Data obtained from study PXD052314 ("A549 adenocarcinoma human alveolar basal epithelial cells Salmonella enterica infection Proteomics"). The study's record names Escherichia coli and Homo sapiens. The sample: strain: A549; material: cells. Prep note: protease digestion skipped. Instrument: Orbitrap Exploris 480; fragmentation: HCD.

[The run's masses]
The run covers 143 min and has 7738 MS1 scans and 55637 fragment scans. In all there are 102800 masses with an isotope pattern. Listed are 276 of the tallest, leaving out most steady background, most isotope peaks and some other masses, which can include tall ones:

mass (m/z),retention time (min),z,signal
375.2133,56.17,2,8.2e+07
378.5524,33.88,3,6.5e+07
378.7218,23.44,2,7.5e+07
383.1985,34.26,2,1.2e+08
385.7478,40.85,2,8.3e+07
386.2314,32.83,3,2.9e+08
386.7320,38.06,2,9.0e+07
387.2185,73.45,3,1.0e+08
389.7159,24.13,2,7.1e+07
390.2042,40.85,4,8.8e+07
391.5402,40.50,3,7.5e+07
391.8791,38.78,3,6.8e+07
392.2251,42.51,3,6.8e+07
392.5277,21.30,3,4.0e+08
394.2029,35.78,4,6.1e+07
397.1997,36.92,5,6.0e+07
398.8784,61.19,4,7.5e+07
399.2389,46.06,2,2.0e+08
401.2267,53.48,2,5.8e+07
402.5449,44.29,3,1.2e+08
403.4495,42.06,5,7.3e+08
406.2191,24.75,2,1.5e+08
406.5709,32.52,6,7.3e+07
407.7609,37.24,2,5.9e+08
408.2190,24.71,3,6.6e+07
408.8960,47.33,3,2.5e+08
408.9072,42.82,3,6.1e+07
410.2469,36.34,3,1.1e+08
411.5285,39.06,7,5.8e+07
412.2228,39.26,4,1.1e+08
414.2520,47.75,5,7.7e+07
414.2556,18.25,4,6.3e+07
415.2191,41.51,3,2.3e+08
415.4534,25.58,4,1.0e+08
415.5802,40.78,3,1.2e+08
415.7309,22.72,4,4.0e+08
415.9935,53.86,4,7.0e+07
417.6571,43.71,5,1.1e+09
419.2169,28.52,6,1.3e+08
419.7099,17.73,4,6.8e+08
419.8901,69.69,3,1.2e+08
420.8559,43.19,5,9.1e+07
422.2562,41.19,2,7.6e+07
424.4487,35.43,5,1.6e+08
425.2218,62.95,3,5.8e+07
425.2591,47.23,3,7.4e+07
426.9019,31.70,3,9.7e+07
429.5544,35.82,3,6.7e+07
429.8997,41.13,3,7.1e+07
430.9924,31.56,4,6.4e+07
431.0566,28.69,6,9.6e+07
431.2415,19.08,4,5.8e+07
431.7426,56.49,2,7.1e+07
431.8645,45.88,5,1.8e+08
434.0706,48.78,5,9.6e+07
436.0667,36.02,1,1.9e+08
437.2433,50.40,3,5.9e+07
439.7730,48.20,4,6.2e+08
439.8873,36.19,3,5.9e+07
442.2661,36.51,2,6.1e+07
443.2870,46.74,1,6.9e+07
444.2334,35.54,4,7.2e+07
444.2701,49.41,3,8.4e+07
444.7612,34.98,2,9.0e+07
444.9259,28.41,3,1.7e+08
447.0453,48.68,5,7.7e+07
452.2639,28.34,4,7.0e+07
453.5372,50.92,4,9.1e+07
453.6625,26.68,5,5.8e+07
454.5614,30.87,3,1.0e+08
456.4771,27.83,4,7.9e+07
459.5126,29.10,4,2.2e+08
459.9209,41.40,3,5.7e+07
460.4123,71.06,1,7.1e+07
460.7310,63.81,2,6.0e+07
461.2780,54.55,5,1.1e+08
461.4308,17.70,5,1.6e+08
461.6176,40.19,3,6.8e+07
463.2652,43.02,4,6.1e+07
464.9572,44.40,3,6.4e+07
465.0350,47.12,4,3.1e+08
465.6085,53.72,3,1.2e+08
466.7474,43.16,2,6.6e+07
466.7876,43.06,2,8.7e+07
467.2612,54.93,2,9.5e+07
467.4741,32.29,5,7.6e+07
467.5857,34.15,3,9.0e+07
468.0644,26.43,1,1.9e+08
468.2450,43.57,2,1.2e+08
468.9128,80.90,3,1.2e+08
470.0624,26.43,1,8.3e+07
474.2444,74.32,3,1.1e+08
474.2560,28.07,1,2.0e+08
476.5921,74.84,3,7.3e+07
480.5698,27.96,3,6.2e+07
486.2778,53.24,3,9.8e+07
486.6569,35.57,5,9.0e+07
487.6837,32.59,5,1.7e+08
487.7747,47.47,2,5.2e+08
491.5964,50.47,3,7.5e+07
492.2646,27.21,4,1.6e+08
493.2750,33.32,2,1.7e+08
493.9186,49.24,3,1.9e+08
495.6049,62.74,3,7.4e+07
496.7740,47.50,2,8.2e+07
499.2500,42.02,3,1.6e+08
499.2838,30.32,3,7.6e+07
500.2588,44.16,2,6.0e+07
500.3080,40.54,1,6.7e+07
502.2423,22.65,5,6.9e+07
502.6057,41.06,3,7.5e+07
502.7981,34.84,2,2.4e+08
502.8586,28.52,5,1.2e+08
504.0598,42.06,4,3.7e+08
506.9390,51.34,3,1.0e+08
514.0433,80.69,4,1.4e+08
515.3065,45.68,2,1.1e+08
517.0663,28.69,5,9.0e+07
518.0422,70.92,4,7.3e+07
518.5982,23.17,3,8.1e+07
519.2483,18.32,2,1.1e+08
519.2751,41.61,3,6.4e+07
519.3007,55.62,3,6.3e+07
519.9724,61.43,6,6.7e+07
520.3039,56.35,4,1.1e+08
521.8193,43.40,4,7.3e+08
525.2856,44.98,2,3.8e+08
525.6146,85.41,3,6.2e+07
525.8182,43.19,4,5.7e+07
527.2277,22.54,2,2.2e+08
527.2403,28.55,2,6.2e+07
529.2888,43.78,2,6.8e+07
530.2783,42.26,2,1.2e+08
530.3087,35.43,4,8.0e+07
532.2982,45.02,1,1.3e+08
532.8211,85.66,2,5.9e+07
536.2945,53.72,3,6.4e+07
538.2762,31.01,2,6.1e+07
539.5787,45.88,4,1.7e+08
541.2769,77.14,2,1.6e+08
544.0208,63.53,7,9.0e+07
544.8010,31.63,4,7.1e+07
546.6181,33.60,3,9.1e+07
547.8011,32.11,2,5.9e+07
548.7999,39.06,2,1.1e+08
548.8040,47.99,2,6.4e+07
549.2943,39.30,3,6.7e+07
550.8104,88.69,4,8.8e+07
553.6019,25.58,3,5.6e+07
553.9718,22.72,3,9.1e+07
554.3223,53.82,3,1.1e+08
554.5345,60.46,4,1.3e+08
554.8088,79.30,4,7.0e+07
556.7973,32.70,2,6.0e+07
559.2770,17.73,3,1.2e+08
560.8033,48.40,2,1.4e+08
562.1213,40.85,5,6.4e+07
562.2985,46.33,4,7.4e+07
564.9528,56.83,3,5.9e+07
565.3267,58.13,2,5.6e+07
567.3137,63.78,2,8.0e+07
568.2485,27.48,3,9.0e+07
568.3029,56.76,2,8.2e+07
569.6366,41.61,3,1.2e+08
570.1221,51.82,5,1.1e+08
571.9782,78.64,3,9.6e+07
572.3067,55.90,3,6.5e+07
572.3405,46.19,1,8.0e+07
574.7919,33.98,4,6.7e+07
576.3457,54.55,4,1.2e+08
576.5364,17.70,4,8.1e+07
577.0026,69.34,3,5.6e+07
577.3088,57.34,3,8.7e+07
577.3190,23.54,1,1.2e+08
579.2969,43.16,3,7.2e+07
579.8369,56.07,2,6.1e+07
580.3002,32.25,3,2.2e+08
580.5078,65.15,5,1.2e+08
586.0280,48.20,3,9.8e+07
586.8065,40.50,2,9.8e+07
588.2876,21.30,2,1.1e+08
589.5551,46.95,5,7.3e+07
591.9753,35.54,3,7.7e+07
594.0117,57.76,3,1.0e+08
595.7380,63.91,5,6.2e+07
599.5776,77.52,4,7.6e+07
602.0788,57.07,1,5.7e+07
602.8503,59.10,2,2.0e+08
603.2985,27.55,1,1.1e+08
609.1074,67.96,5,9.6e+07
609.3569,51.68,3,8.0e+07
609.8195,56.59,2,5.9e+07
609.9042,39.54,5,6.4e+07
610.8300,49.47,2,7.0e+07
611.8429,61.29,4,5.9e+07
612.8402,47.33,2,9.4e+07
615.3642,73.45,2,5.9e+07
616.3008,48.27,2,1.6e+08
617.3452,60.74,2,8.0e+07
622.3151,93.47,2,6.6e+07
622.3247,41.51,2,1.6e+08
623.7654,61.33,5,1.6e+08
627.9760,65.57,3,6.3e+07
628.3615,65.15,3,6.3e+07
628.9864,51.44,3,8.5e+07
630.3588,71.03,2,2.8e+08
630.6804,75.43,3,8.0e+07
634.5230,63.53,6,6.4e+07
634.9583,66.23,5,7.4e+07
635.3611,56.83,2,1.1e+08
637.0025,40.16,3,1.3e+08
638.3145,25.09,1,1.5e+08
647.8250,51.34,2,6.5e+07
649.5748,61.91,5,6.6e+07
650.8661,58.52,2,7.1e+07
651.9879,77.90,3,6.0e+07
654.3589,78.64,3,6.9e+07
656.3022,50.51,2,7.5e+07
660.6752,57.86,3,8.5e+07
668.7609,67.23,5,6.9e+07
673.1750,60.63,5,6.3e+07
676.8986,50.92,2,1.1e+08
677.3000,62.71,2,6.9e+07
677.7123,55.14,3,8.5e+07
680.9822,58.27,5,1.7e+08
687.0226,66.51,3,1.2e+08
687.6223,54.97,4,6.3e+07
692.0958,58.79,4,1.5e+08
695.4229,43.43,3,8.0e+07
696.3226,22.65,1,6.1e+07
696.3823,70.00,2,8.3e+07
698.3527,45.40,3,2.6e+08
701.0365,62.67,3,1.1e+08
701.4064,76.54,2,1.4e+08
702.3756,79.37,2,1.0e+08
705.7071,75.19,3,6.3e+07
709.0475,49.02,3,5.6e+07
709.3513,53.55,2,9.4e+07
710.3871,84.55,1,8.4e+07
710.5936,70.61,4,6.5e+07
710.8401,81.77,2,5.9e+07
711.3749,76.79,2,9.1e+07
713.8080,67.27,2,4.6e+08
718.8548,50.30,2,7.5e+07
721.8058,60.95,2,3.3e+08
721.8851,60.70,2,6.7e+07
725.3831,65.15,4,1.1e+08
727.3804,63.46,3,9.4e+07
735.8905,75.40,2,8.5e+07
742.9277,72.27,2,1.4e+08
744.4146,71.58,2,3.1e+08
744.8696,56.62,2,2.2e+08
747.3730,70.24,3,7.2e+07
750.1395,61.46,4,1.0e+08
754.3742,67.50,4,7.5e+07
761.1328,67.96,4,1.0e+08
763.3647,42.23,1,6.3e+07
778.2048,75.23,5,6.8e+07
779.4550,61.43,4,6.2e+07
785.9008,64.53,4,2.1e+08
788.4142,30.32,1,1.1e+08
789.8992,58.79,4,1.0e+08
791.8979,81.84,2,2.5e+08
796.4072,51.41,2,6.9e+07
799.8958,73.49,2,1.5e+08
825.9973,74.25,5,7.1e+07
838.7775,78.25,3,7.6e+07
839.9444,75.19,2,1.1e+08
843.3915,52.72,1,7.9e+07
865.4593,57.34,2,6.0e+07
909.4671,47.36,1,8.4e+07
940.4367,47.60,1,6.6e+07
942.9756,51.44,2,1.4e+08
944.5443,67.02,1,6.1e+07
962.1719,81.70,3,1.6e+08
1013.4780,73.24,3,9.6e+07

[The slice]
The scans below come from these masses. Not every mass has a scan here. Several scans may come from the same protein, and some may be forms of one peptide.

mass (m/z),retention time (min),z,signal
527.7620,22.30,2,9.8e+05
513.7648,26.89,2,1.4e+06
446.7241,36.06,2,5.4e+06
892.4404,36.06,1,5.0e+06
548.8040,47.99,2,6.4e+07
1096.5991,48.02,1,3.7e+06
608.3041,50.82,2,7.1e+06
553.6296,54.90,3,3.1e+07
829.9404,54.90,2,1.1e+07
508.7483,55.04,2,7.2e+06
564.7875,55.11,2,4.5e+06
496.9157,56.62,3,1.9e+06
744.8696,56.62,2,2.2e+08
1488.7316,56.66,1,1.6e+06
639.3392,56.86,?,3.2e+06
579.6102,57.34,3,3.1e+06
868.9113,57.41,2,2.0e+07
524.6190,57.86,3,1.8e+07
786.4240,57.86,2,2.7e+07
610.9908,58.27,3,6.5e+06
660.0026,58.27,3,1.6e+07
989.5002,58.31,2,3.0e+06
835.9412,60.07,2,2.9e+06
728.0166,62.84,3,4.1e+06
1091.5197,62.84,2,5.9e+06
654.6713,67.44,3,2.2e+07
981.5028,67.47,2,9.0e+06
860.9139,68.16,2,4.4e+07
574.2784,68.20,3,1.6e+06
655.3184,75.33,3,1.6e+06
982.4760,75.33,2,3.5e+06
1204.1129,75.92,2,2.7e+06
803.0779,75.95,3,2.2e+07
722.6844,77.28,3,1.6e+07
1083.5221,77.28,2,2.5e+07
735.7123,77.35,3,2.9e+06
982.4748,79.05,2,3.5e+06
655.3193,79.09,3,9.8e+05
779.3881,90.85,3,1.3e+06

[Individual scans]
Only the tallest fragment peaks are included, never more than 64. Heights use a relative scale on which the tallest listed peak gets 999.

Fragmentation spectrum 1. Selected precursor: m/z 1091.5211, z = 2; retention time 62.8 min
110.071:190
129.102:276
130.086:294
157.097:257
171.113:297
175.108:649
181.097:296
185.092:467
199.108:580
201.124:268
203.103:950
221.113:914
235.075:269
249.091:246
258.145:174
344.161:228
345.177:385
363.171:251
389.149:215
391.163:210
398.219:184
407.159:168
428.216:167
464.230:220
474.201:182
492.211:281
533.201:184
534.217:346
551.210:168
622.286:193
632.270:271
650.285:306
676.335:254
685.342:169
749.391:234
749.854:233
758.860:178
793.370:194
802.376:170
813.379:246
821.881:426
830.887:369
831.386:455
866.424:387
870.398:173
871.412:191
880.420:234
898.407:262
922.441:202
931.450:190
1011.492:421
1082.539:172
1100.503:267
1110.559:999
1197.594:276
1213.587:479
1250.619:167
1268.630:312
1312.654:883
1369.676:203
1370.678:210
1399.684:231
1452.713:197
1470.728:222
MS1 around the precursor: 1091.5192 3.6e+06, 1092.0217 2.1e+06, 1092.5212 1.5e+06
Best match: TTPTYGDLNHLVSATM[+15.9949]SGVTT (very likely)
Source protein: Tubulin beta chain (TUBB, P07437) (or a close relative)
Labelled peaks: 110.071 immonium H | 175.108 a2 | 185.092 b2-H2O | 203.103 b2 | 221.113 y2 | 258.145 internal VSA | 345.177 internal SGVT | 391.163 internal M[+15.9949]SGV | 407.159 internal SATM[+15.9949] | 464.230 y5 | 534.217 internal PTYGD | 831.386 b8-H2O | 1082.539 y11 | 1100.503 b10 | 1213.587 b11 | 1312.654 b12 | 1399.684 b13 | 1452.713 b14-H2O | 1470.728 b14

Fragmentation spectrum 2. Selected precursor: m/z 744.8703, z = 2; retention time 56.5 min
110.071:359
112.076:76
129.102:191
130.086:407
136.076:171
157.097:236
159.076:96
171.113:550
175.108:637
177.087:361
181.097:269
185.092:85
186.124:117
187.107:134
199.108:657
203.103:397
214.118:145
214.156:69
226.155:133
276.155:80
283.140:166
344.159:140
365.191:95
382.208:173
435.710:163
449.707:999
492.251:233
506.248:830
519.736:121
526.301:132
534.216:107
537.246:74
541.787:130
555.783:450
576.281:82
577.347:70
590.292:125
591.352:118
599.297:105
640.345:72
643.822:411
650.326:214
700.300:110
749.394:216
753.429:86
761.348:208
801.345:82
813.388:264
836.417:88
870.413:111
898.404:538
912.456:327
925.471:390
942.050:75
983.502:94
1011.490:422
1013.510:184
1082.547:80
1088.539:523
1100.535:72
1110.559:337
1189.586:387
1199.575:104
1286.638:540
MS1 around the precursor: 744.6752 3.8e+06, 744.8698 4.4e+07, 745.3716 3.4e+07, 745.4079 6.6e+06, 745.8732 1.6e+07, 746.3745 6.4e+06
Best match: TTPTYGDLNHLVSA (near certain)
Source protein: Tubulin beta chain (TUBB, P07437) (or a close relative)
Labelled peaks: 110.071 immonium H | 136.076 immonium Y | 159.076 y2-H2O | 175.108 a2 | 177.087 y2 | 185.092 b2-H2O | 203.103 b2 | 276.155 y3 | 365.191 internal LNH | 526.301 y5 | 534.216 internal PTYGD | 640.345 y6 | 643.822 y12++ | 753.429 y7 | 925.471 y9 | 1088.539 y10 | 1189.586 y11 | 1286.638 y12

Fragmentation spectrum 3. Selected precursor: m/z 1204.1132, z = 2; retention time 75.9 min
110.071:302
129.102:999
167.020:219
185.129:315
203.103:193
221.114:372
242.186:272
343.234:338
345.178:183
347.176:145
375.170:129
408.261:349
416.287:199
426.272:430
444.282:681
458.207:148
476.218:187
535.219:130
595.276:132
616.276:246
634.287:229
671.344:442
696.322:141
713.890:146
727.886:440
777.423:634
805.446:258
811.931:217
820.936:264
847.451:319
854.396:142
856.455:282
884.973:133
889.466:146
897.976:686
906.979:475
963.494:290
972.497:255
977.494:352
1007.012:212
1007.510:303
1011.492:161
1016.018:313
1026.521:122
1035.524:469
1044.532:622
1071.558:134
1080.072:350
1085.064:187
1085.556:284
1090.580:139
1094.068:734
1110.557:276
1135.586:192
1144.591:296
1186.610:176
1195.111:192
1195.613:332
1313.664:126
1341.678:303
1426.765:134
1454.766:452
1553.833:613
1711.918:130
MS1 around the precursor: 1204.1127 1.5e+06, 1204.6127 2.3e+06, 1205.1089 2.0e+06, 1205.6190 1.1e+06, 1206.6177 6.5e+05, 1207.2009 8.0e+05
Best match: KLTTPTYGDLNHLVSATMSGVTT (near certain)
Source protein: Tubulin beta chain (TUBB, P07437) (or a close relative)
Labelled peaks: 110.071 immonium H | 203.103 y2-H2O | 221.114 y2 | 242.186 b2 | 343.234 b3 | 345.178 internal SGVT | 375.170 internal MSGV | 416.287 a4 | 426.272 b4-H2O | 444.282 b4 | 595.276 y6 | 671.344 b12++ | 696.322 y7 | 727.886 b13++ | 777.423 b14++ | 805.446 b7 | 811.931 b15-H2O++ | 820.936 b15++ | 847.451 b16-H2O++ | 854.396 y9 | 856.455 b16++ | 897.976 b17-H2O++ | 906.979 b17++ | 963.494 b18-H2O++ | 972.497 b18++ | 977.494 b9 | 1007.012 b19-H2O++ | 1007.510 b19-NH3++ | 1016.018 b19++ | 1035.524 b20-H2O++ | 1044.532 b20++ | 1085.064 b21-H2O++ | 1085.556 b21-NH3++ | 1090.580 b10 | 1094.068 b21++ | 1135.586 b22-H2O++ | 1144.591 b22++ | 1186.610 b11-H2O | 1195.111 parent-H2O++ | 1195.613 parent-H2O++ isotope | 1341.678 b12 | 1426.765 a13 | 1454.766 b13 | 1553.833 b14 | 1711.918 b16

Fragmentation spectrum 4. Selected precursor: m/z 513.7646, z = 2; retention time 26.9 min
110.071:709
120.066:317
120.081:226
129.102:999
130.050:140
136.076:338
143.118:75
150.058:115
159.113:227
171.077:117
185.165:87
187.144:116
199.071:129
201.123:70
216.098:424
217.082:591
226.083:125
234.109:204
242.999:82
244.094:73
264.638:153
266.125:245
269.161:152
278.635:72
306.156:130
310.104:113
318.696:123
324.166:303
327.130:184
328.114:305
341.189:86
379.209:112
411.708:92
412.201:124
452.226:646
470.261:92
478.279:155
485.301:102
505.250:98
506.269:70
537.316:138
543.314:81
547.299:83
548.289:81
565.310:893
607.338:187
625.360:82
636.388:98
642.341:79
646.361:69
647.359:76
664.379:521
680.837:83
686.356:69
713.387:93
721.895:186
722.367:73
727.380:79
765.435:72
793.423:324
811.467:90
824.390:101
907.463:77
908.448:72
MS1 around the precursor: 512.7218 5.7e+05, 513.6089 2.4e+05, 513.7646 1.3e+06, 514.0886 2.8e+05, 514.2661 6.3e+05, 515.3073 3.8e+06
Best match: SVHQLVENT (near certain)
Source protein: Tubulin beta chain (TUBB, P07437) (or a close relative)
Labelled peaks: 110.071 immonium H | 120.066 y1 | 159.113 a2 | 216.098 y2-H2O | 217.082 y2-NH3 | 226.083 internal EN-H2O | 234.109 y2 | 244.094 internal EN | 266.125 internal HQ | 306.156 b3-H2O | 324.166 b3 | 379.209 internal HQL | 411.708 y7-H2O++ | 412.201 y7-NH3++ | 452.226 b4 | 470.261 internal QLVE | 478.279 internal VHQL | 505.250 parent-NH3++ | 537.316 a5 | 547.299 b5-H2O | 548.289 b5-NH3 | 565.310 b5 | 636.388 a6 | 664.379 b6 | 793.423 b7 | 907.463 b8

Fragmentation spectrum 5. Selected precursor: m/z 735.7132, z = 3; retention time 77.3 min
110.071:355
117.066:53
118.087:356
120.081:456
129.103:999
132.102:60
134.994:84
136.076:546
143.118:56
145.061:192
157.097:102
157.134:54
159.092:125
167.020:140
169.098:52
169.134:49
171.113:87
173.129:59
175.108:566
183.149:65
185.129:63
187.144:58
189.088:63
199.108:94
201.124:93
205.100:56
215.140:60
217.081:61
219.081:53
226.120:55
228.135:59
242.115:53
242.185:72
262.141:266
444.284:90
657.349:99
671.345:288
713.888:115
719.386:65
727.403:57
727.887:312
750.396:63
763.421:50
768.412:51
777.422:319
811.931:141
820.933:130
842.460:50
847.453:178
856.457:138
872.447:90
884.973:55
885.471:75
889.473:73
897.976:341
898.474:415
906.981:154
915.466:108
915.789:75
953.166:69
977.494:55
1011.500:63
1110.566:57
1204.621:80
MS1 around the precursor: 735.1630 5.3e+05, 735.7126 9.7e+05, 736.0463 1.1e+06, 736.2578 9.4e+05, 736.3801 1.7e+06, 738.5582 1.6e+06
Relative to scan 3, the neutral mass is about 202.09 Da lighter. Recurring here: that scan's b4, b9, b12++, b13++, b14++, b15++, b16++ and b17++.
Best match: KLTTPTYGDLNHLVSATMSGV (near certain)
Source protein: Tubulin beta chain (TUBB, P07437) (or a close relative)
Labelled peaks: 110.071 immonium H | 117.066 internal SG-CO | 118.087 y1 | 136.076 immonium Y | 145.061 internal SG | 157.097 y2-H2O | 171.113 internal TP-CO | 175.108 y2 | 187.144 internal LT-CO | 199.108 internal TP | 215.140 internal LT | 219.081 internal MS | 228.135 internal LN | 242.185 b2 | 262.141 y3 | 444.284 b4 | 671.345 b12++ | 727.887 b13++ | 768.412 b14-H2O++ | 777.422 b14++ | 811.931 b15-H2O++ | 820.933 b15++ | 847.453 b16-H2O++ | 856.457 b16++ | 897.976 b17-H2O++ | 898.474 b17-NH3++ | 906.981 b17++ | 977.494 b9 | 1204.621 b11

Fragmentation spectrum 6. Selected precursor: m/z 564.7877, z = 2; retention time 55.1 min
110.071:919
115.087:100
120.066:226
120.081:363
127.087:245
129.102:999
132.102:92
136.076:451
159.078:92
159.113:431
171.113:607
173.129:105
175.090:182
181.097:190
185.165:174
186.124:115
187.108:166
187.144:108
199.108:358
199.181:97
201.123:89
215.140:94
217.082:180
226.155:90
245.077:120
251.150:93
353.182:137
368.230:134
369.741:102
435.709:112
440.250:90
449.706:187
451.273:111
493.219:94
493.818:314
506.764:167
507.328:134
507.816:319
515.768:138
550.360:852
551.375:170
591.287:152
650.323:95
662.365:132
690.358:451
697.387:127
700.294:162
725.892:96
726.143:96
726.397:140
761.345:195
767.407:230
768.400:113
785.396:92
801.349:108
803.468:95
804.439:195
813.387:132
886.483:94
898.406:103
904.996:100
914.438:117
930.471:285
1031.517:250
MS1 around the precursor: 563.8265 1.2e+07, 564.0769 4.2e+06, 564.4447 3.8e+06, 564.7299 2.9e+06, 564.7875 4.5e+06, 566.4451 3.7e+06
Best match: PTYGDLNHLV (near certain)
Source protein: Tubulin beta chain (TUBB, P07437) (or a close relative)
Labelled peaks: 110.071 immonium H | 136.076 immonium Y | 171.113 a2 | 181.097 b2-H2O | 199.108 b2 | 368.230 y3 | 449.706 b8++ | 761.345 b7 | 767.407 y7 | 898.406 b8 | 930.471 y8 | 1031.517 y9

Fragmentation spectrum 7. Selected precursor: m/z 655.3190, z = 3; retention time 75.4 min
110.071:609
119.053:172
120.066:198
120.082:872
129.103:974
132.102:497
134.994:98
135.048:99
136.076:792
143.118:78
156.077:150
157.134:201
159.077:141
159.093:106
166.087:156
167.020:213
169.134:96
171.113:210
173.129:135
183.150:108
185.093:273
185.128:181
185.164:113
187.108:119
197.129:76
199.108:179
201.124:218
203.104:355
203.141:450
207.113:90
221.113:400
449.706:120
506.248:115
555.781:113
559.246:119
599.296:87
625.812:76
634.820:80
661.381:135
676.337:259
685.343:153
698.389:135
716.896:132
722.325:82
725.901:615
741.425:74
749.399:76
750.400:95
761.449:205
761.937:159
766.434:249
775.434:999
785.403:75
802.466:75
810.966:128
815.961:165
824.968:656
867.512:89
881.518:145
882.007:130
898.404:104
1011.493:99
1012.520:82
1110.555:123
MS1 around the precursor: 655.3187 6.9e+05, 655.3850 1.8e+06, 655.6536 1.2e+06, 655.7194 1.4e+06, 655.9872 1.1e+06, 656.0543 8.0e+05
Relative to scan 3, this peptide measures about 443.28 Da lighter. Recurring here: that scan's y2. Shifted by that mass, divided by the ion's charge: that scan's b12 to 898.404 (b8 here), b12++ to 449.706 (b8++ here), b13 to 1011.493 (b9 here), b13++ to 506.248 (b9++ here), b14 to 1110.555 (b10 here).
Best match: PTYGDLNHLVSATMSGVTT (near certain)
Source protein: Tubulin beta chain (TUBB, P07437) (or a close relative)
Labelled peaks: 110.071 immonium H | 120.066 y1 | 136.076 immonium Y | 171.113 a2 | 199.108 b2 | 203.104 y2-H2O | 221.113 y2 | 449.706 b8++ | 506.248 b9++ | 555.781 b10++ | 599.296 b11++ | 625.812 b12-H2O++ | 634.820 b12++ | 676.337 b13-H2O++ | 685.343 b13++ | 898.404 b8 | 1011.493 b9 | 1110.555 b10

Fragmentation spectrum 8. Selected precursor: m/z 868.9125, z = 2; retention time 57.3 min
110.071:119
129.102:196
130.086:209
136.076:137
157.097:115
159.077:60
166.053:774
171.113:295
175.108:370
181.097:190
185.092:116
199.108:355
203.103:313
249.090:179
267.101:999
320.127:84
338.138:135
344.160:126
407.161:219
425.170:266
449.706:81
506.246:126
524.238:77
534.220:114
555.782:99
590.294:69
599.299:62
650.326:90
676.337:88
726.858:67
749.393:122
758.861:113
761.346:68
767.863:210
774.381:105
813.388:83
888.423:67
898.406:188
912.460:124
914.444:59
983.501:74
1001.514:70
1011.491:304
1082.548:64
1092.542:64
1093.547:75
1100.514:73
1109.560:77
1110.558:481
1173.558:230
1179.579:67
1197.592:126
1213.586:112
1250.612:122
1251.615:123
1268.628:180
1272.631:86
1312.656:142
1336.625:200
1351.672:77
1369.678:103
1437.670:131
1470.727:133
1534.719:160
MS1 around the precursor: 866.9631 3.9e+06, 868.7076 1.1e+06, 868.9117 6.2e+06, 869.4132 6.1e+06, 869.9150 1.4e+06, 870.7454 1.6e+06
Compared with scan 1, this peptide measures about 445.22 Da lighter. Recurring here: that scan's b2, b11, b12 and b14.
Best match: TTPTYGDLNHLVSATM[+15.9949] (near certain)
Source protein: Tubulin beta chain (TUBB, P07437) (or a close relative)
Labelled peaks: 110.071 immonium H | 136.076 immonium Y | 159.077 internal SA | 166.053 y1 | 171.113 internal TP-CO | 175.108 a2 | 181.097 internal TP-H2O | 185.092 b2-H2O | 199.108 internal TP | 203.103 b2 | 249.090 y2-H2O | 267.101 y2 | 320.127 y3-H2O | 338.138 y3 | 407.161 y4-H2O | 425.170 y4 | 524.238 y5 | 534.220 internal PTYGD | 726.858 b14-H2O++ | 758.861 y14-H2O++ | 767.863 y14++ | 774.381 y7 | 888.423 y8 | 983.501 y9-H2O | 1001.514 y9 | 1109.560 y11-CH4SO | 1173.558 y11 | 1213.586 b11 | 1272.631 y12-CH4SO | 1312.656 b12 | 1336.625 y12 | 1437.670 y13 | 1470.727 b14 | 1534.719 y14

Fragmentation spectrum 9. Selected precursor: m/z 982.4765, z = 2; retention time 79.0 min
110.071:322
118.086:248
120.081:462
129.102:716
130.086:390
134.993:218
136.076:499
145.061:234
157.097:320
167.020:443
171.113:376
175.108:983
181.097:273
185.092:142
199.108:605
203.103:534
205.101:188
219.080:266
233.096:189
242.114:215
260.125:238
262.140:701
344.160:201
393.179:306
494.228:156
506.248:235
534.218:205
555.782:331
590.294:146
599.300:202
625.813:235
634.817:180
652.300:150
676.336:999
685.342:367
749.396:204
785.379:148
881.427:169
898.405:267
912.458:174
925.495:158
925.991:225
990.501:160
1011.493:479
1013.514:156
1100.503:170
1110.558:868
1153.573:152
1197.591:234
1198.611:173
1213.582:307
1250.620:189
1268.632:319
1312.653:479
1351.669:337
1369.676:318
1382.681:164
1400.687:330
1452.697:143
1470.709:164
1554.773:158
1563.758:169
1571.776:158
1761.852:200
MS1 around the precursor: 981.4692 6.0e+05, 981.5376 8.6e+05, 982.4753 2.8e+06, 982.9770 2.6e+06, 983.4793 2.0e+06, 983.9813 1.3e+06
Same neutral mass as scan 7, at another charge, but 4 min later. Shared peaks include scan 7's b8, b9, b9++, b10, b10++, b11++, b12++ and b13++.
Best match: PTYGDLNHLVSATMSGVTT (very likely)
Source protein: Tubulin beta chain (TUBB, P07437) (or a close relative)
Labelled peaks: 110.071 immonium H | 129.102 internal GV-CO | 136.076 immonium Y | 145.061 internal SG | 157.097 internal GV | 171.113 a2 | 181.097 b2-H2O | 199.108 b2 | 203.103 y2-H2O | 205.101 internal TM-CO | 219.080 internal MS | 233.096 internal TM | 242.114 internal SAT-H2O | 260.125 internal SAT | 344.160 b3-H2O | 506.248 b9++ | 534.218 b5 | 555.782 b10++ | 590.294 b11-H2O++ | 599.300 b11++ | 625.813 b12-H2O++ | 634.817 b12++ | 676.336 b13-H2O++ | 685.342 b13++ | 785.379 b15-H2O++ | 898.405 b8 | 1011.493 b9 | 1110.558 b10 | 1197.591 b11 | 1250.620 b12-H2O | 1268.632 b12 | 1351.669 b13-H2O | 1369.676 b13

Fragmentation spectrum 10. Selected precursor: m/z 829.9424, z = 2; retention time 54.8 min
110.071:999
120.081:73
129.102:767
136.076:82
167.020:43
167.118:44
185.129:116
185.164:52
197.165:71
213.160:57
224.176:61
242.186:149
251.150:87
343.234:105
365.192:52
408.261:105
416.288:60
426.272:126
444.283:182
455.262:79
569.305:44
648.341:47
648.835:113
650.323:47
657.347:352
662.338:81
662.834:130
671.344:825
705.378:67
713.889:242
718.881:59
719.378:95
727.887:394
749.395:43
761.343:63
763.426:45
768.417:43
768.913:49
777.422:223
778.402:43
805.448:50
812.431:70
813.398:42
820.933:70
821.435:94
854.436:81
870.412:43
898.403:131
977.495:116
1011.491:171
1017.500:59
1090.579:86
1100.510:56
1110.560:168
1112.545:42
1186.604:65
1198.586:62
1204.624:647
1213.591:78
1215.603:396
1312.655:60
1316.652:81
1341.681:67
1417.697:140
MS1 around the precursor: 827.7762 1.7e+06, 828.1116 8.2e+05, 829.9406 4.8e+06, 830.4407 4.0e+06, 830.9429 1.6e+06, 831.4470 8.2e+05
Compared with scan 5, this peptide measures about 546.25 Da lighter. Shared peaks include scan 5's b2, b4, b9, b11, b12++, b13++ and b14++.
Best match: KLTTPTYGDLNHLVS (near certain)
Source protein: Tubulin beta chain (TUBB, P07437) (or a close relative)
Labelled peaks: 110.071 immonium H | 136.076 immonium Y | 185.164 internal LV-CO | 213.160 internal LV | 224.176 b2-H2O | 242.186 b2 | 251.150 internal HL | 343.234 b3 | 365.192 internal LNH | 416.288 a4 | 426.272 b4-H2O | 444.283 b4 | 455.262 y4 | 569.305 y5 | 662.338 b12-H2O++ | 662.834 b12-NH3++ | 671.344 b12++ | 718.881 b13-H2O++ | 719.378 b13-NH3++ | 727.887 b13++ | 768.417 b14-H2O++ | 768.913 b14-NH3++ | 777.422 b14++ | 805.448 b7 | 820.933 parent-H2O++ | 821.435 parent-NH3++ | 854.436 y8 | 977.495 b9 | 1017.500 y9 | 1090.579 b10 | 1186.604 b11-H2O | 1198.586 y11-NH3 | 1204.624 b11 | 1215.603 y11 | 1316.652 y12 | 1341.681 b12 | 1417.697 y13

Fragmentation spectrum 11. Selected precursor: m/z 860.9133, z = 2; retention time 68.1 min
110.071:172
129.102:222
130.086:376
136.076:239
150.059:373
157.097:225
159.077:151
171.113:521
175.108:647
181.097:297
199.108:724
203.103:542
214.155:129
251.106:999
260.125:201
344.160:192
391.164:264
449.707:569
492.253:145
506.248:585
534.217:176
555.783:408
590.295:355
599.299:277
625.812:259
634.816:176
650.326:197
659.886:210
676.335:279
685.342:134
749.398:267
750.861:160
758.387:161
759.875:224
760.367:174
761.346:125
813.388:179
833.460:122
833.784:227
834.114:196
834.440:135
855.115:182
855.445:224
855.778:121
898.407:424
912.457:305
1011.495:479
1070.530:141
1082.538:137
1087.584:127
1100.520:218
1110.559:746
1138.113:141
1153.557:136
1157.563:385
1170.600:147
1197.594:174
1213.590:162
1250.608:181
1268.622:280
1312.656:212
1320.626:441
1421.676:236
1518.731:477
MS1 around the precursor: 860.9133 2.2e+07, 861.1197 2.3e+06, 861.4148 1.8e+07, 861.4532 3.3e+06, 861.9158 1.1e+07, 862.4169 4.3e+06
Compared with scan 8, this peptide measures about 16.00 Da lighter. Recurring here: that scan's b2, b11 and b12. Moved by the same mass: that scan's y1 to 150.059, y2 to 251.106, y7 to 758.387, y11 to 1157.563, y12 to 1320.626.
Best match: TTPTYGDLNHLVSATM (near certain)
Source protein: Tubulin beta chain (TUBB, P07437) (or a close relative)
Labelled peaks: 110.071 immonium H | 136.076 immonium Y | 150.059 y1 | 175.108 a2 | 203.103 b2 | 251.106 y2 | 260.125 internal SAT | 391.164 y4-H2O | 534.217 internal PTYGD | 750.861 y14-H2O++ | 758.387 y7 | 759.875 y14++ | 1082.538 y10-H2O | 1157.563 y11 | 1213.590 b11 | 1312.656 b12 | 1320.626 y12 | 1421.676 y13 | 1518.731 y14

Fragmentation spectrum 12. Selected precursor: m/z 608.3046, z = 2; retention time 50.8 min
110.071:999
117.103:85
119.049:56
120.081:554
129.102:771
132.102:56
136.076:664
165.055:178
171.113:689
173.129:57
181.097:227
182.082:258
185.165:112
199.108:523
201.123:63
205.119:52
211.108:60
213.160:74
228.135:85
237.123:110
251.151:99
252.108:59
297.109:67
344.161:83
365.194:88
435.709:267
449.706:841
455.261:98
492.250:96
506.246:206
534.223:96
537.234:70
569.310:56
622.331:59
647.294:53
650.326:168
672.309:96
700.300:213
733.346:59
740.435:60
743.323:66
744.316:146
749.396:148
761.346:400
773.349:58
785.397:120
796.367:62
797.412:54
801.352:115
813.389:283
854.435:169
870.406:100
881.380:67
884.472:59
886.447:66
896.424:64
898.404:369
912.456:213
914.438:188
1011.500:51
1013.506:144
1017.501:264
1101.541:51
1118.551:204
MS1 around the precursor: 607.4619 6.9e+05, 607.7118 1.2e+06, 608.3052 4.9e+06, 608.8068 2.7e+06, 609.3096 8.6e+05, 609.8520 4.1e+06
Compared with scan 6, the neutral mass is about 87.03 Da heavier. The peaks in common include that scan's b2, b7, b8 and b8++. Shifted by that mass: scan 6's y3 to 455.261 (y4 here), y7 to 854.435 (y8 here), y8 to 1017.501 (y9 here), y9 to 1118.551 (y10 here).
Best match: PTYGDLNHLVS (near certain)
Source protein: Tubulin beta chain (TUBB, P07437) (or a close relative)
Labelled peaks: 110.071 immonium H | 136.076 immonium Y | 171.113 a2 | 181.097 b2-H2O | 185.165 internal LV-CO | 199.108 b2 | 205.119 y2 | 213.160 internal LV | 228.135 internal LN | 251.151 internal HL | 252.108 internal NH | 344.161 b3-H2O | 365.194 internal LNH | 449.706 b8++ | 455.261 y4 | 506.246 b9++ | 534.223 b5 | 569.310 y5 | 647.294 b6 | 743.323 b7-H2O | 744.316 b7-NH3 | 761.346 b7 | 797.412 y7 | 854.435 y8 | 870.406 a8 | 881.380 b8-NH3 | 898.404 b8 | 1011.500 b9 | 1017.501 y9 | 1118.551 y10

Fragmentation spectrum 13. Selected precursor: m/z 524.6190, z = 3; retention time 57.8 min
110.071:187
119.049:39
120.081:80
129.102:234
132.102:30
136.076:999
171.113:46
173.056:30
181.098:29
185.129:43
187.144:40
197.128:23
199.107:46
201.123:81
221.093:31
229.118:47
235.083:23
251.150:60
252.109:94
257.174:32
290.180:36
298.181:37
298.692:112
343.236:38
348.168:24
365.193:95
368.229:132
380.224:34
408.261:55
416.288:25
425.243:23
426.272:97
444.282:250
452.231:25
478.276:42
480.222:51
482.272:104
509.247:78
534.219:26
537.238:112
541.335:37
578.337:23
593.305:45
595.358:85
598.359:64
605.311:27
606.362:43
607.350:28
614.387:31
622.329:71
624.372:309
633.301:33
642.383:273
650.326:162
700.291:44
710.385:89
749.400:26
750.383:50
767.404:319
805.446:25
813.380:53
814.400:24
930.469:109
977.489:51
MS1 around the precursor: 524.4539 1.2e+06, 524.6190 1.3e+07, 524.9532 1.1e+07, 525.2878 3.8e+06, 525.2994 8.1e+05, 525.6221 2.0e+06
Relative to scan 10, the neutral mass is about 87.04 Da lighter. The peaks in common include that scan's b3, b4, b7 and b9. Shifted by that mass: that scan's y4 to 368.229 (y3 here), y5 to 482.272 (y4 here), y8 to 767.404 (y7 here), y9 to 930.469 (y8 here).
Best match: KLTTPTYGDLNHLV (near certain)
Source protein: Tubulin beta chain (TUBB, P07437) (or a close relative)
Labelled peaks: 110.071 immonium H | 136.076 immonium Y | 171.113 internal TP-CO | 173.056 internal GD | 181.098 internal TP-H2O | 199.107 internal TP | 201.123 internal DL-CO | 221.093 internal YG | 229.118 internal DL | 251.150 internal HL | 252.109 internal NH | 298.181 y5++ | 343.236 b3 | 365.193 internal LNH | 368.229 y3 | 416.288 a4 | 426.272 b4-H2O | 444.282 b4 | 478.276 internal LNHL | 480.222 internal DLNH | 482.272 y4 | 534.219 internal PTYGD | 541.335 b5 | 578.337 y5-NH3 | 595.358 y5 | 614.387 a6 | 624.372 b6-H2O | 642.383 b6 | 710.385 y6 | 749.400 y7-H2O | 750.383 y7-NH3 | 767.404 y7 | 805.446 b7 | 930.469 y8 | 977.489 b9

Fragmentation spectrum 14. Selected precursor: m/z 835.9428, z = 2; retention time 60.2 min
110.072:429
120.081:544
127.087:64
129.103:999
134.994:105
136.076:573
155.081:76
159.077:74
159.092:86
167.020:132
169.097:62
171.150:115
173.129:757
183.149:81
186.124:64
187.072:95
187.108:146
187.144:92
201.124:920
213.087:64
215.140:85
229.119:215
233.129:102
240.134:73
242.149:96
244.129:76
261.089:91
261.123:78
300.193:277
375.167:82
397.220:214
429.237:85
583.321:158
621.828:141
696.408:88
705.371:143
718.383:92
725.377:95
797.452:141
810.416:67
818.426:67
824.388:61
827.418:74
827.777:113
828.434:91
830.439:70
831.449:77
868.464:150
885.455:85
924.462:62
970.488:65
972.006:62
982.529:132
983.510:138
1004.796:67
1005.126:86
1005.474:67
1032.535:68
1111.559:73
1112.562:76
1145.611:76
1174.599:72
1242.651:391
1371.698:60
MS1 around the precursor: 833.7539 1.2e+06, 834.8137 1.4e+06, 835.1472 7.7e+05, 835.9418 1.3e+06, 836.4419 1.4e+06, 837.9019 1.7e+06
Best match: TVVEPYNATLSVHQL (near certain)
Source protein: Tubulin beta chain (TUBB, P07437) (or a close relative)
Labelled peaks: 110.072 immonium H | 136.076 immonium Y | 169.097 internal SV-H2O | 173.129 a2 | 187.108 internal SV | 187.144 internal TL-CO | 201.124 b2 | 215.140 internal TL | 229.119 internal VE | 233.129 internal PY-CO | 242.149 y2-H2O | 261.123 internal PY | 300.193 b3 | 375.167 internal PYN | 397.220 y3 | 429.237 b4 | 583.321 y5 | 621.828 y11++ | 696.408 y6 | 797.452 y7 | 982.529 y9 | 1145.611 y10 | 1242.651 y11 | 1371.698 y12

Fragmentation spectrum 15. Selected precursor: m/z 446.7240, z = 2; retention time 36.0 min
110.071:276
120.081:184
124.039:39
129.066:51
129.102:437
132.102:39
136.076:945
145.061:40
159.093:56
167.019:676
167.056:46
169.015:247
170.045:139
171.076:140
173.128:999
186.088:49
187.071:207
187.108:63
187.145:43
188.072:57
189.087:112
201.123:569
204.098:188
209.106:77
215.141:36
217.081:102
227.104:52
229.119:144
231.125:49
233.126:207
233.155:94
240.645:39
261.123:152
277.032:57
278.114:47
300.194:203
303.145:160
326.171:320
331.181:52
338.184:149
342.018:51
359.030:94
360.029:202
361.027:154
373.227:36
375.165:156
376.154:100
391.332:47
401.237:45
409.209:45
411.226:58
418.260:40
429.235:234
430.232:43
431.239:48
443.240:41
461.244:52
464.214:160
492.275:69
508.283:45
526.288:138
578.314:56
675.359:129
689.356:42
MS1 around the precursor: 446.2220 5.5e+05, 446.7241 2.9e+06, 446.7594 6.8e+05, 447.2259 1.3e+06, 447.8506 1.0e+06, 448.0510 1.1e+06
Relative to scan 14, the neutral mass is about 778.44 Da lighter. Shared peaks include that scan's b2, b3 and b4. Shifted by that mass: that scan's y9 to 204.098 (y2 here), y11 to 464.214 (y4 here).
Best match: TVVEPYNA (very likely)
Source protein: Tubulin beta chain (TUBB, P07437) (or a close relative)
Labelled peaks: 136.076 immonium Y | 173.128 a2 | 186.088 y2-H2O | 187.071 y2-NH3 | 188.072 y2-NH3 isotope | 201.123 b2 | 204.098 y2 | 300.194 b3 | 326.171 internal VEP | 375.165 internal PYN | 401.237 a4 | 411.226 b4-H2O | 429.235 b4 | 464.214 y4 | 526.288 b5 | 689.356 b6

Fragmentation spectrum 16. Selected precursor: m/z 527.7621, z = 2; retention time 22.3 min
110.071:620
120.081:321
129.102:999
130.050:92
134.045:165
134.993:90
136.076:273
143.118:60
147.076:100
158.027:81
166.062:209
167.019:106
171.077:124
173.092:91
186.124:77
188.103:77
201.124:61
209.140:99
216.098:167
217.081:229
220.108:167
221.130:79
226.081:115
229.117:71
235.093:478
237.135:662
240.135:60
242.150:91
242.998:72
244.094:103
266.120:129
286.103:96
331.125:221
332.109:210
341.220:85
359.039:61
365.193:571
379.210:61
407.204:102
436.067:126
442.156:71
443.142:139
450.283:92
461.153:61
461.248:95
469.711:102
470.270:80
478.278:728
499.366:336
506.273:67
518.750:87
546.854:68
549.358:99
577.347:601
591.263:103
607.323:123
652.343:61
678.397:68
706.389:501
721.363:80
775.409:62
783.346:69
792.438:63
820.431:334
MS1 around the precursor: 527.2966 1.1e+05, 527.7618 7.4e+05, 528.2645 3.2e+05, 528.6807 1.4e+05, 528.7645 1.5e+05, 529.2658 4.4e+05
Best match: VHQLVENTD (near certain)
Source protein: Tubulin beta chain (TUBB, P07437) (or a close relative)
Labelled peaks: 110.071 immonium H | 134.045 y1 | 188.103 internal NT-CO | 201.124 internal VE-CO | 209.140 a2 | 216.098 internal NT | 217.081 y2-H2O | 226.081 internal EN-H2O | 229.117 internal VE | 235.093 y2 | 237.135 b2 | 242.150 internal QL | 244.094 internal EN | 331.125 y3-H2O | 332.109 y3-NH3 | 341.220 internal QLV | 365.193 b3 | 379.210 internal HQL | 450.283 a4 | 461.153 y4-NH3 | 461.248 b8++ | 469.711 y8-NH3++ | 478.278 b4 | 577.347 b5 | 678.397 a6 | 706.389 b6 | 792.438 a7 | 820.431 b7

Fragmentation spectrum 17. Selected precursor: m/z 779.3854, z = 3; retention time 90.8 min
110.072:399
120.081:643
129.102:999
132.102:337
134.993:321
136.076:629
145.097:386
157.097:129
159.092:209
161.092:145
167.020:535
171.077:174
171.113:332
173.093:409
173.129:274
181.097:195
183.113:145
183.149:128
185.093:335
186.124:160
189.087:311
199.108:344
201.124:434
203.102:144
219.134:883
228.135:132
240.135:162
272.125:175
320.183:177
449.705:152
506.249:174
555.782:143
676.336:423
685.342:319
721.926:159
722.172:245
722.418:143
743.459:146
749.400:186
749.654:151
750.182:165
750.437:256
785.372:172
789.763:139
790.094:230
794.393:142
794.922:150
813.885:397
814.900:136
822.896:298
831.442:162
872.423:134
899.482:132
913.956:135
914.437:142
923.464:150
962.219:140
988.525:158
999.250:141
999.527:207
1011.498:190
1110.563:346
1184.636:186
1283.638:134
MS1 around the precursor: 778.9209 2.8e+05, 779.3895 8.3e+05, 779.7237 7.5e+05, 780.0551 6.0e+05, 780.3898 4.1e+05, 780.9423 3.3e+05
Compared with scan 9, the neutral mass is about 372.20 Da heavier. The peaks in common include scan 9's b2, b9, b9++, b10, b10++ and b13++.
Best match: PTYGDLNHLVSATMSGVTTCLR (likely)
Source protein: Tubulin beta chain (TUBB, P07437) (or a close relative), if the peptide is right
Labelled peaks: 110.072 immonium H | 136.076 immonium Y | 171.113 a2 | 181.097 b2-H2O | 199.108 b2 | 449.705 b8++ | 506.249 b9++ | 555.782 b10++ | 676.336 b13-H2O++ | 685.342 b13++ | 749.400 y7 | 785.372 b15-H2O++ | 794.393 b15++ | 813.885 b16-H2O++ | 822.896 b16++ | 872.423 b17++ | 913.956 b18-H2O++ | 914.437 b18-NH3++ | 1011.498 b9 | 1110.563 b10

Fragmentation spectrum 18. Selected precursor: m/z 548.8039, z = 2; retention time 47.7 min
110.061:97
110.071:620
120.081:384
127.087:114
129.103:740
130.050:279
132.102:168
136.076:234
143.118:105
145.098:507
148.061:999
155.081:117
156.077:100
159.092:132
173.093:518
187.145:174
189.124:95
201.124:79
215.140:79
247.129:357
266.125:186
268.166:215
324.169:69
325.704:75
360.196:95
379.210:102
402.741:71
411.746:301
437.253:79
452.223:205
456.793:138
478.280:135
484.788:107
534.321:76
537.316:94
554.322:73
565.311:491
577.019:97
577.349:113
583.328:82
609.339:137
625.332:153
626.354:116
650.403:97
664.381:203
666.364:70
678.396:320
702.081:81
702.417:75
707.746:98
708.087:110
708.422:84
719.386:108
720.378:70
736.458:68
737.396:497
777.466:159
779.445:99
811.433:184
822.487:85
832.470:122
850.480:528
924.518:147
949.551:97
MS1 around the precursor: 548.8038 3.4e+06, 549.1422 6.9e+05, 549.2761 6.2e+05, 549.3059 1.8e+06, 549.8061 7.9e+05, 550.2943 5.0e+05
Best match: ATLSVHQLVE (near certain)
Source protein: Tubulin beta chain (TUBB, P07437) (or a close relative)
Labelled peaks: 110.071 immonium H | 130.050 y1-H2O | 145.098 a2 | 148.061 y1 | 155.081 b2-H2O | 173.093 b2 | 187.145 internal TL-CO | 201.124 internal LS | 215.140 internal TL | 247.129 y2 | 266.125 internal HQ | 268.166 b3-H2O | 324.169 internal SVH | 360.196 b7-H2O++ | 379.210 internal HQL | 437.253 internal LSVH | 452.223 internal SVHQ | 478.280 internal VHQL | 609.339 b6 | 625.332 y5 | 719.386 b7-H2O | 737.396 b7 | 811.433 y7 | 822.487 a8 | 832.470 b8-H2O | 850.480 b8 | 924.518 y8 | 949.551 b9

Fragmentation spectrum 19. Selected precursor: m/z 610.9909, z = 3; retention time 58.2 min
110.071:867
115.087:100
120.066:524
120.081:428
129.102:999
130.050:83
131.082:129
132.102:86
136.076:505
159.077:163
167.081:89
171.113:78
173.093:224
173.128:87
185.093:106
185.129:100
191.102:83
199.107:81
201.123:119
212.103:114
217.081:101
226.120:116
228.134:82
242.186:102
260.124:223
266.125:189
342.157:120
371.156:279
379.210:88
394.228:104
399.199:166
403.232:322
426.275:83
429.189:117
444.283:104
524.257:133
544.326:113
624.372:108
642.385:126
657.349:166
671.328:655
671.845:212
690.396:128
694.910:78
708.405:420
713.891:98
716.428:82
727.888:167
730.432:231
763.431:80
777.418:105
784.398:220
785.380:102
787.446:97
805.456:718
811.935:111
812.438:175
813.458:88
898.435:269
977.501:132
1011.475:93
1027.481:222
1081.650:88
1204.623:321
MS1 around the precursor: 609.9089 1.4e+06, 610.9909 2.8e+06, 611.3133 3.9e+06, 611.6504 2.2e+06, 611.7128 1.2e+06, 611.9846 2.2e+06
Relative to scan 10, this peptide measures about 172.08 Da heavier. The peaks in common include that scan's b2, b4, b7, b9, b11, b13++ and b14++.
Best match: KLTTPTYGDLNHLVSAT (near certain)
Source protein: Tubulin beta chain (TUBB, P07437) (or a close relative)
Labelled peaks: 110.071 immonium H | 120.066 y1 | 131.082 internal SA-CO | 136.076 immonium Y | 159.077 internal SA | 171.113 internal TP-CO | 173.093 y2-H2O | 191.102 y2 | 199.107 internal TP | 228.134 internal LN | 242.186 b2 | 260.124 y3-H2O | 394.228 b7-H2O++ | 403.232 b7++ | 426.275 b4-H2O | 444.283 b4 | 624.372 b6-H2O | 642.385 b6 | 727.888 b13++ | 777.418 b14++ | 787.446 b7-H2O | 805.456 b7 | 811.935 b15-H2O++ | 812.438 b15-NH3++ | 977.501 b9 | 1204.623 b11

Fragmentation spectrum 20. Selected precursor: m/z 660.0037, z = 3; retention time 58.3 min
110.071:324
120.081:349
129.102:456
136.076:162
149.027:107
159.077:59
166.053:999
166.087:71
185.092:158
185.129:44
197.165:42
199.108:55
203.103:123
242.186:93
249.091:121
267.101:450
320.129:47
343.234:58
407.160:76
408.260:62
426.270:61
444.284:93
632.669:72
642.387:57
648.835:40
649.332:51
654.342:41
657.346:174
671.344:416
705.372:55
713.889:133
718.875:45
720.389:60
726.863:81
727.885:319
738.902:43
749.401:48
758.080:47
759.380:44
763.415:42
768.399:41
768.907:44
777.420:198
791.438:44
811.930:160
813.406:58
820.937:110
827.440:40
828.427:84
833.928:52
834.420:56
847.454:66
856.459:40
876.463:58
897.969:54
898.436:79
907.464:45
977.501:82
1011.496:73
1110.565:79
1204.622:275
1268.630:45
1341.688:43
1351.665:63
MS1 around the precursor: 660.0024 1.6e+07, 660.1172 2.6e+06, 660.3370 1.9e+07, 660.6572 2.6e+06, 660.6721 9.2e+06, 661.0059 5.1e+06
Relative to scan 8, the neutral mass is about 241.18 Da heavier. Recurring here: scan 8's y1 and y2. Shifted by that mass: that scan's b2 to 444.284 (b4 here).
Best match: KLTTPTYGDLNHLVSATM[+15.9949] (near certain)
Source protein: Tubulin beta chain (TUBB, P07437) (or a close relative)
Labelled peaks: 110.071 immonium H | 136.076 immonium Y | 159.077 internal SA | 166.053 y1 | 199.108 internal TP | 203.103 y2-CH4SO | 242.186 b2 | 249.091 y2-H2O | 267.101 y2 | 320.129 y3-H2O | 343.234 b3 | 407.160 y4-H2O | 426.270 b4-H2O | 444.284 b4 | 642.387 b6 | 671.344 b12++ | 718.875 b13-H2O++ | 727.885 b13++ | 768.907 b14-NH3++ | 777.420 b14++ | 811.930 b15-H2O++ | 820.937 b15++ | 847.454 b16-H2O++ | 856.459 b16++ | 897.969 b17-H2O++ | 977.501 b9 | 1204.622 b11 | 1341.688 b12

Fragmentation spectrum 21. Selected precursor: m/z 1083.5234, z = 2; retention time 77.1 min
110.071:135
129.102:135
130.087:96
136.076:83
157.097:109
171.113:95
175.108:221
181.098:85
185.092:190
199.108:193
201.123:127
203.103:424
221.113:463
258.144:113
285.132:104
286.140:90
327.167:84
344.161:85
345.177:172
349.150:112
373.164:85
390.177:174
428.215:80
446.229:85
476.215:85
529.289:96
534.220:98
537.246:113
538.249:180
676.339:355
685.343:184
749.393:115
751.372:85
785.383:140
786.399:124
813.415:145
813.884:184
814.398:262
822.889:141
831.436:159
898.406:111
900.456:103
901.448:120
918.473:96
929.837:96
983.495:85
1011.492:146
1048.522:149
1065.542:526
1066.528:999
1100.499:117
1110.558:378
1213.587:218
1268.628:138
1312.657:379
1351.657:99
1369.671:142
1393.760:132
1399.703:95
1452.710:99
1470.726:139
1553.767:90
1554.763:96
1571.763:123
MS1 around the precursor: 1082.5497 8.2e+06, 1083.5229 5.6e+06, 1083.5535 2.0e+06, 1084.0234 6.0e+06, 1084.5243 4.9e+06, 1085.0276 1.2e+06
Relative to scan 1, the neutral mass is about 16.00 Da lighter. Shared peaks include that scan's b2, b10, b11, b12, b13, b14 and y2.
Best match: TTPTYGDLNHLVSATMSGVTT (very likely)
Source protein: Tubulin beta chain (TUBB, P07437) (or a close relative)
Labelled peaks: 110.071 immonium H | 136.076 immonium Y | 175.108 a2 | 185.092 b2-H2O | 203.103 b2 | 221.113 y2 | 258.144 internal VSA | 286.140 internal GDL | 345.177 internal SGVT | 446.229 y5-H2O | 534.220 internal PTYGD | 786.399 b15++ | 1048.522 y11-H2O | 1100.499 b10 | 1213.587 b11 | 1312.657 b12 | 1399.703 b13 | 1452.710 b14-H2O | 1470.726 b14 | 1553.767 b15-H2O | 1554.763 b15-NH3 | 1571.763 b15

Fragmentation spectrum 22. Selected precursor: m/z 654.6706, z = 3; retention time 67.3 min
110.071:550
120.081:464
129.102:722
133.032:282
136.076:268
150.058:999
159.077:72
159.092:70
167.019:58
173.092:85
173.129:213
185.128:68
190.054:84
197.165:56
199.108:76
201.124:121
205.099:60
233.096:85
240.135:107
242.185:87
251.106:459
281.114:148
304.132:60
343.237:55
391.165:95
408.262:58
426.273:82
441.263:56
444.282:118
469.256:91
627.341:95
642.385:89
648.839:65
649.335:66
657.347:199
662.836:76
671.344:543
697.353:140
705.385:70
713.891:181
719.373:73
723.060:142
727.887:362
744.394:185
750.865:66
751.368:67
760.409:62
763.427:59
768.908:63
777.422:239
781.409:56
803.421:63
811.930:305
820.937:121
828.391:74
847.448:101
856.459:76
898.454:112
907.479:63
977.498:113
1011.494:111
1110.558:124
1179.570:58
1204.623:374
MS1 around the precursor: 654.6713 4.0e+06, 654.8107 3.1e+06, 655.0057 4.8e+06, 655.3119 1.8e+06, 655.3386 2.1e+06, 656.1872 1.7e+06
Against scan 20, the neutral mass is about 16.00 Da lighter. Shared peaks include that scan's b6, b9, b11, b12++, b13++, b14++, b15++ and b16++. Moved by the same mass: scan 20's y1 to 150.058, y2 to 251.106.
Best match: KLTTPTYGDLNHLVSATM (near certain)
Source protein: Tubulin beta chain (TUBB, P07437) (or a close relative)
Labelled peaks: 110.071 immonium H | 136.076 immonium Y | 150.058 y1 | 159.077 internal SA | 173.092 internal AT | 199.108 internal TP | 233.096 y2-H2O | 242.185 b2 | 251.106 y2 | 304.132 y3-H2O | 343.237 b3 | 391.165 y4-H2O | 426.273 b4-H2O | 444.282 b4 | 642.385 b6 | 662.836 b12-NH3++ | 671.344 b12++ | 719.373 b13-NH3++ | 727.887 b13++ | 750.865 y14-H2O++ | 751.368 y14-H2O++ isotope | 768.908 b14-NH3++ | 777.422 b14++ | 811.930 b15-H2O++ | 820.937 b15++ | 847.448 b16-H2O++ | 856.459 b16++ | 977.498 b9 | 1204.623 b11

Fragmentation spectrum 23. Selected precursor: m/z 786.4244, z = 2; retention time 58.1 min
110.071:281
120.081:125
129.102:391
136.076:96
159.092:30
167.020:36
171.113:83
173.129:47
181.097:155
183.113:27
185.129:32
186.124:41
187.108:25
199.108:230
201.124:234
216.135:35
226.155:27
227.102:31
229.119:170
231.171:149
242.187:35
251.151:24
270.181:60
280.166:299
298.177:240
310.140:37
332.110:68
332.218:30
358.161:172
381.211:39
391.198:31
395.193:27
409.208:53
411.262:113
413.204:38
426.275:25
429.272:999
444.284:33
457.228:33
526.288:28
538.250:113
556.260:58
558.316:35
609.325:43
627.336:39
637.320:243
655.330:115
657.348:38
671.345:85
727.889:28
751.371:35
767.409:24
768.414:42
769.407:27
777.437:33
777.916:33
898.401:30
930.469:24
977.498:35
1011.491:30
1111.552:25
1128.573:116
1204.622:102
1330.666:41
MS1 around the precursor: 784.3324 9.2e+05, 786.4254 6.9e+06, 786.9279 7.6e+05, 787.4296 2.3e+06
Same neutral mass as scan 13, in a different charge state and at about the same time. Recurring here: that scan's b4, b9, y7 and y8.
Best match: KLTTPTYGDLNHLV (near certain)
Source protein: Tubulin beta chain (TUBB, P07437) (or a close relative)
Labelled peaks: 110.071 immonium H | 136.076 immonium Y | 231.171 y2 | 242.187 b2 | 426.275 b4-H2O | 444.284 b4 | 457.228 y8-NH3++ | 671.345 b12++ | 727.889 b13++ | 767.409 y7 | 777.916 parent-NH3++ | 930.469 y8 | 977.498 b9 | 1111.552 y10-NH3 | 1128.573 y10 | 1204.622 b11 | 1330.666 y12

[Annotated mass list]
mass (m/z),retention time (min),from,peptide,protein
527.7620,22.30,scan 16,VHQLVENTD,TUBB (or a close relative)
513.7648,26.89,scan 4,SVHQLVENT,TUBB (or a close relative)
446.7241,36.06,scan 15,TVVEPYNA,TUBB (or a close relative)
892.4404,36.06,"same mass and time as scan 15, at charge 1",TVVEPYNA,TUBB (or a close relative)
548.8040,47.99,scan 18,ATLSVHQLVE,TUBB (or a close relative)
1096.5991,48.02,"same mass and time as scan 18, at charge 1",ATLSVHQLVE,TUBB (or a close relative)
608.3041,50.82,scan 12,PTYGDLNHLVS,TUBB (or a close relative)
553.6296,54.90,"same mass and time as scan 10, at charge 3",KLTTPTYGDLNHLVS,TUBB (or a close relative)
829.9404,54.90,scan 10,KLTTPTYGDLNHLVS,TUBB (or a close relative)
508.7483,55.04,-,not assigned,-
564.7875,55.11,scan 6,PTYGDLNHLV,TUBB (or a close relative)
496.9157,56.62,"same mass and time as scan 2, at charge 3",TTPTYGDLNHLVSA,TUBB (or a close relative)
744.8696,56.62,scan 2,TTPTYGDLNHLVSA,TUBB (or a close relative)
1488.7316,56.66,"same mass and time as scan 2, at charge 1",TTPTYGDLNHLVSA,TUBB (or a close relative)
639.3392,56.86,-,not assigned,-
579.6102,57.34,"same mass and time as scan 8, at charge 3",TTPTYGDLNHLVSATM[+15.9949],TUBB (or a close relative)
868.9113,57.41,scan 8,TTPTYGDLNHLVSATM[+15.9949],TUBB (or a close relative)
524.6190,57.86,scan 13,KLTTPTYGDLNHLV,TUBB (or a close relative)
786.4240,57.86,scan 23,KLTTPTYGDLNHLV,TUBB (or a close relative)
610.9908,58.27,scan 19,KLTTPTYGDLNHLVSAT,TUBB (or a close relative)
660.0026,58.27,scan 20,KLTTPTYGDLNHLVSATM[+15.9949],TUBB (or a close relative)
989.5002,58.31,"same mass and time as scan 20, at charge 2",KLTTPTYGDLNHLVSATM[+15.9949],TUBB (or a close relative)
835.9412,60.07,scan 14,TVVEPYNATLSVHQL,TUBB (or a close relative)
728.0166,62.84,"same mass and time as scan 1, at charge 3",TTPTYGDLNHLVSATM[+15.9949]SGVTT,TUBB (or a close relative)
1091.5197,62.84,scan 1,TTPTYGDLNHLVSATM[+15.9949]SGVTT,TUBB (or a close relative)
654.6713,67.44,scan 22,KLTTPTYGDLNHLVSATM,TUBB (or a close relative)
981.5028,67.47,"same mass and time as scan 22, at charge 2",KLTTPTYGDLNHLVSATM,TUBB (or a close relative)
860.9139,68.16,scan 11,TTPTYGDLNHLVSATM,TUBB (or a close relative)
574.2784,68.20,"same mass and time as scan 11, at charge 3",TTPTYGDLNHLVSATM,TUBB (or a close relative)
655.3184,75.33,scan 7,PTYGDLNHLVSATMSGVTT,TUBB (or a close relative)
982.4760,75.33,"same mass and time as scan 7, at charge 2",PTYGDLNHLVSATMSGVTT,TUBB (or a close relative)
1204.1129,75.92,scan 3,KLTTPTYGDLNHLVSATMSGVTT,TUBB (or a close relative)
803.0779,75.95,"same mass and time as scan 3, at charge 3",KLTTPTYGDLNHLVSATMSGVTT,TUBB (or a close relative)
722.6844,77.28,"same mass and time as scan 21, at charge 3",TTPTYGDLNHLVSATMSGVTT,TUBB (or a close relative)
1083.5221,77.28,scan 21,TTPTYGDLNHLVSATMSGVTT,TUBB (or a close relative)
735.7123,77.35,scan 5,KLTTPTYGDLNHLVSATMSGV,TUBB (or a close relative)
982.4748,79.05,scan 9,PTYGDLNHLVSATMSGVTT,TUBB (or a close relative)
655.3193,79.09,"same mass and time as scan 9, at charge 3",PTYGDLNHLVSATMSGVTT,TUBB (or a close relative)
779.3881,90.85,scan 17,PTYGDLNHLVSATMSGVTTCLR (uncertain),"TUBB (or a close relative), if the peptide is right"

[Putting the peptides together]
- Scans 1, 2, 3, 4, 5, 6, 7, 8, 9, 10, 11, 12, 13, 14, 15, 16, 18, 19, 20, 21, 22 and 23: 17 peptides of Tubulin beta chain (TUBB, P07437). These scans cover residues 178-197 and 216-238 of its 444 residues. Each could also come from a close relative. Scan 17 may belong here too.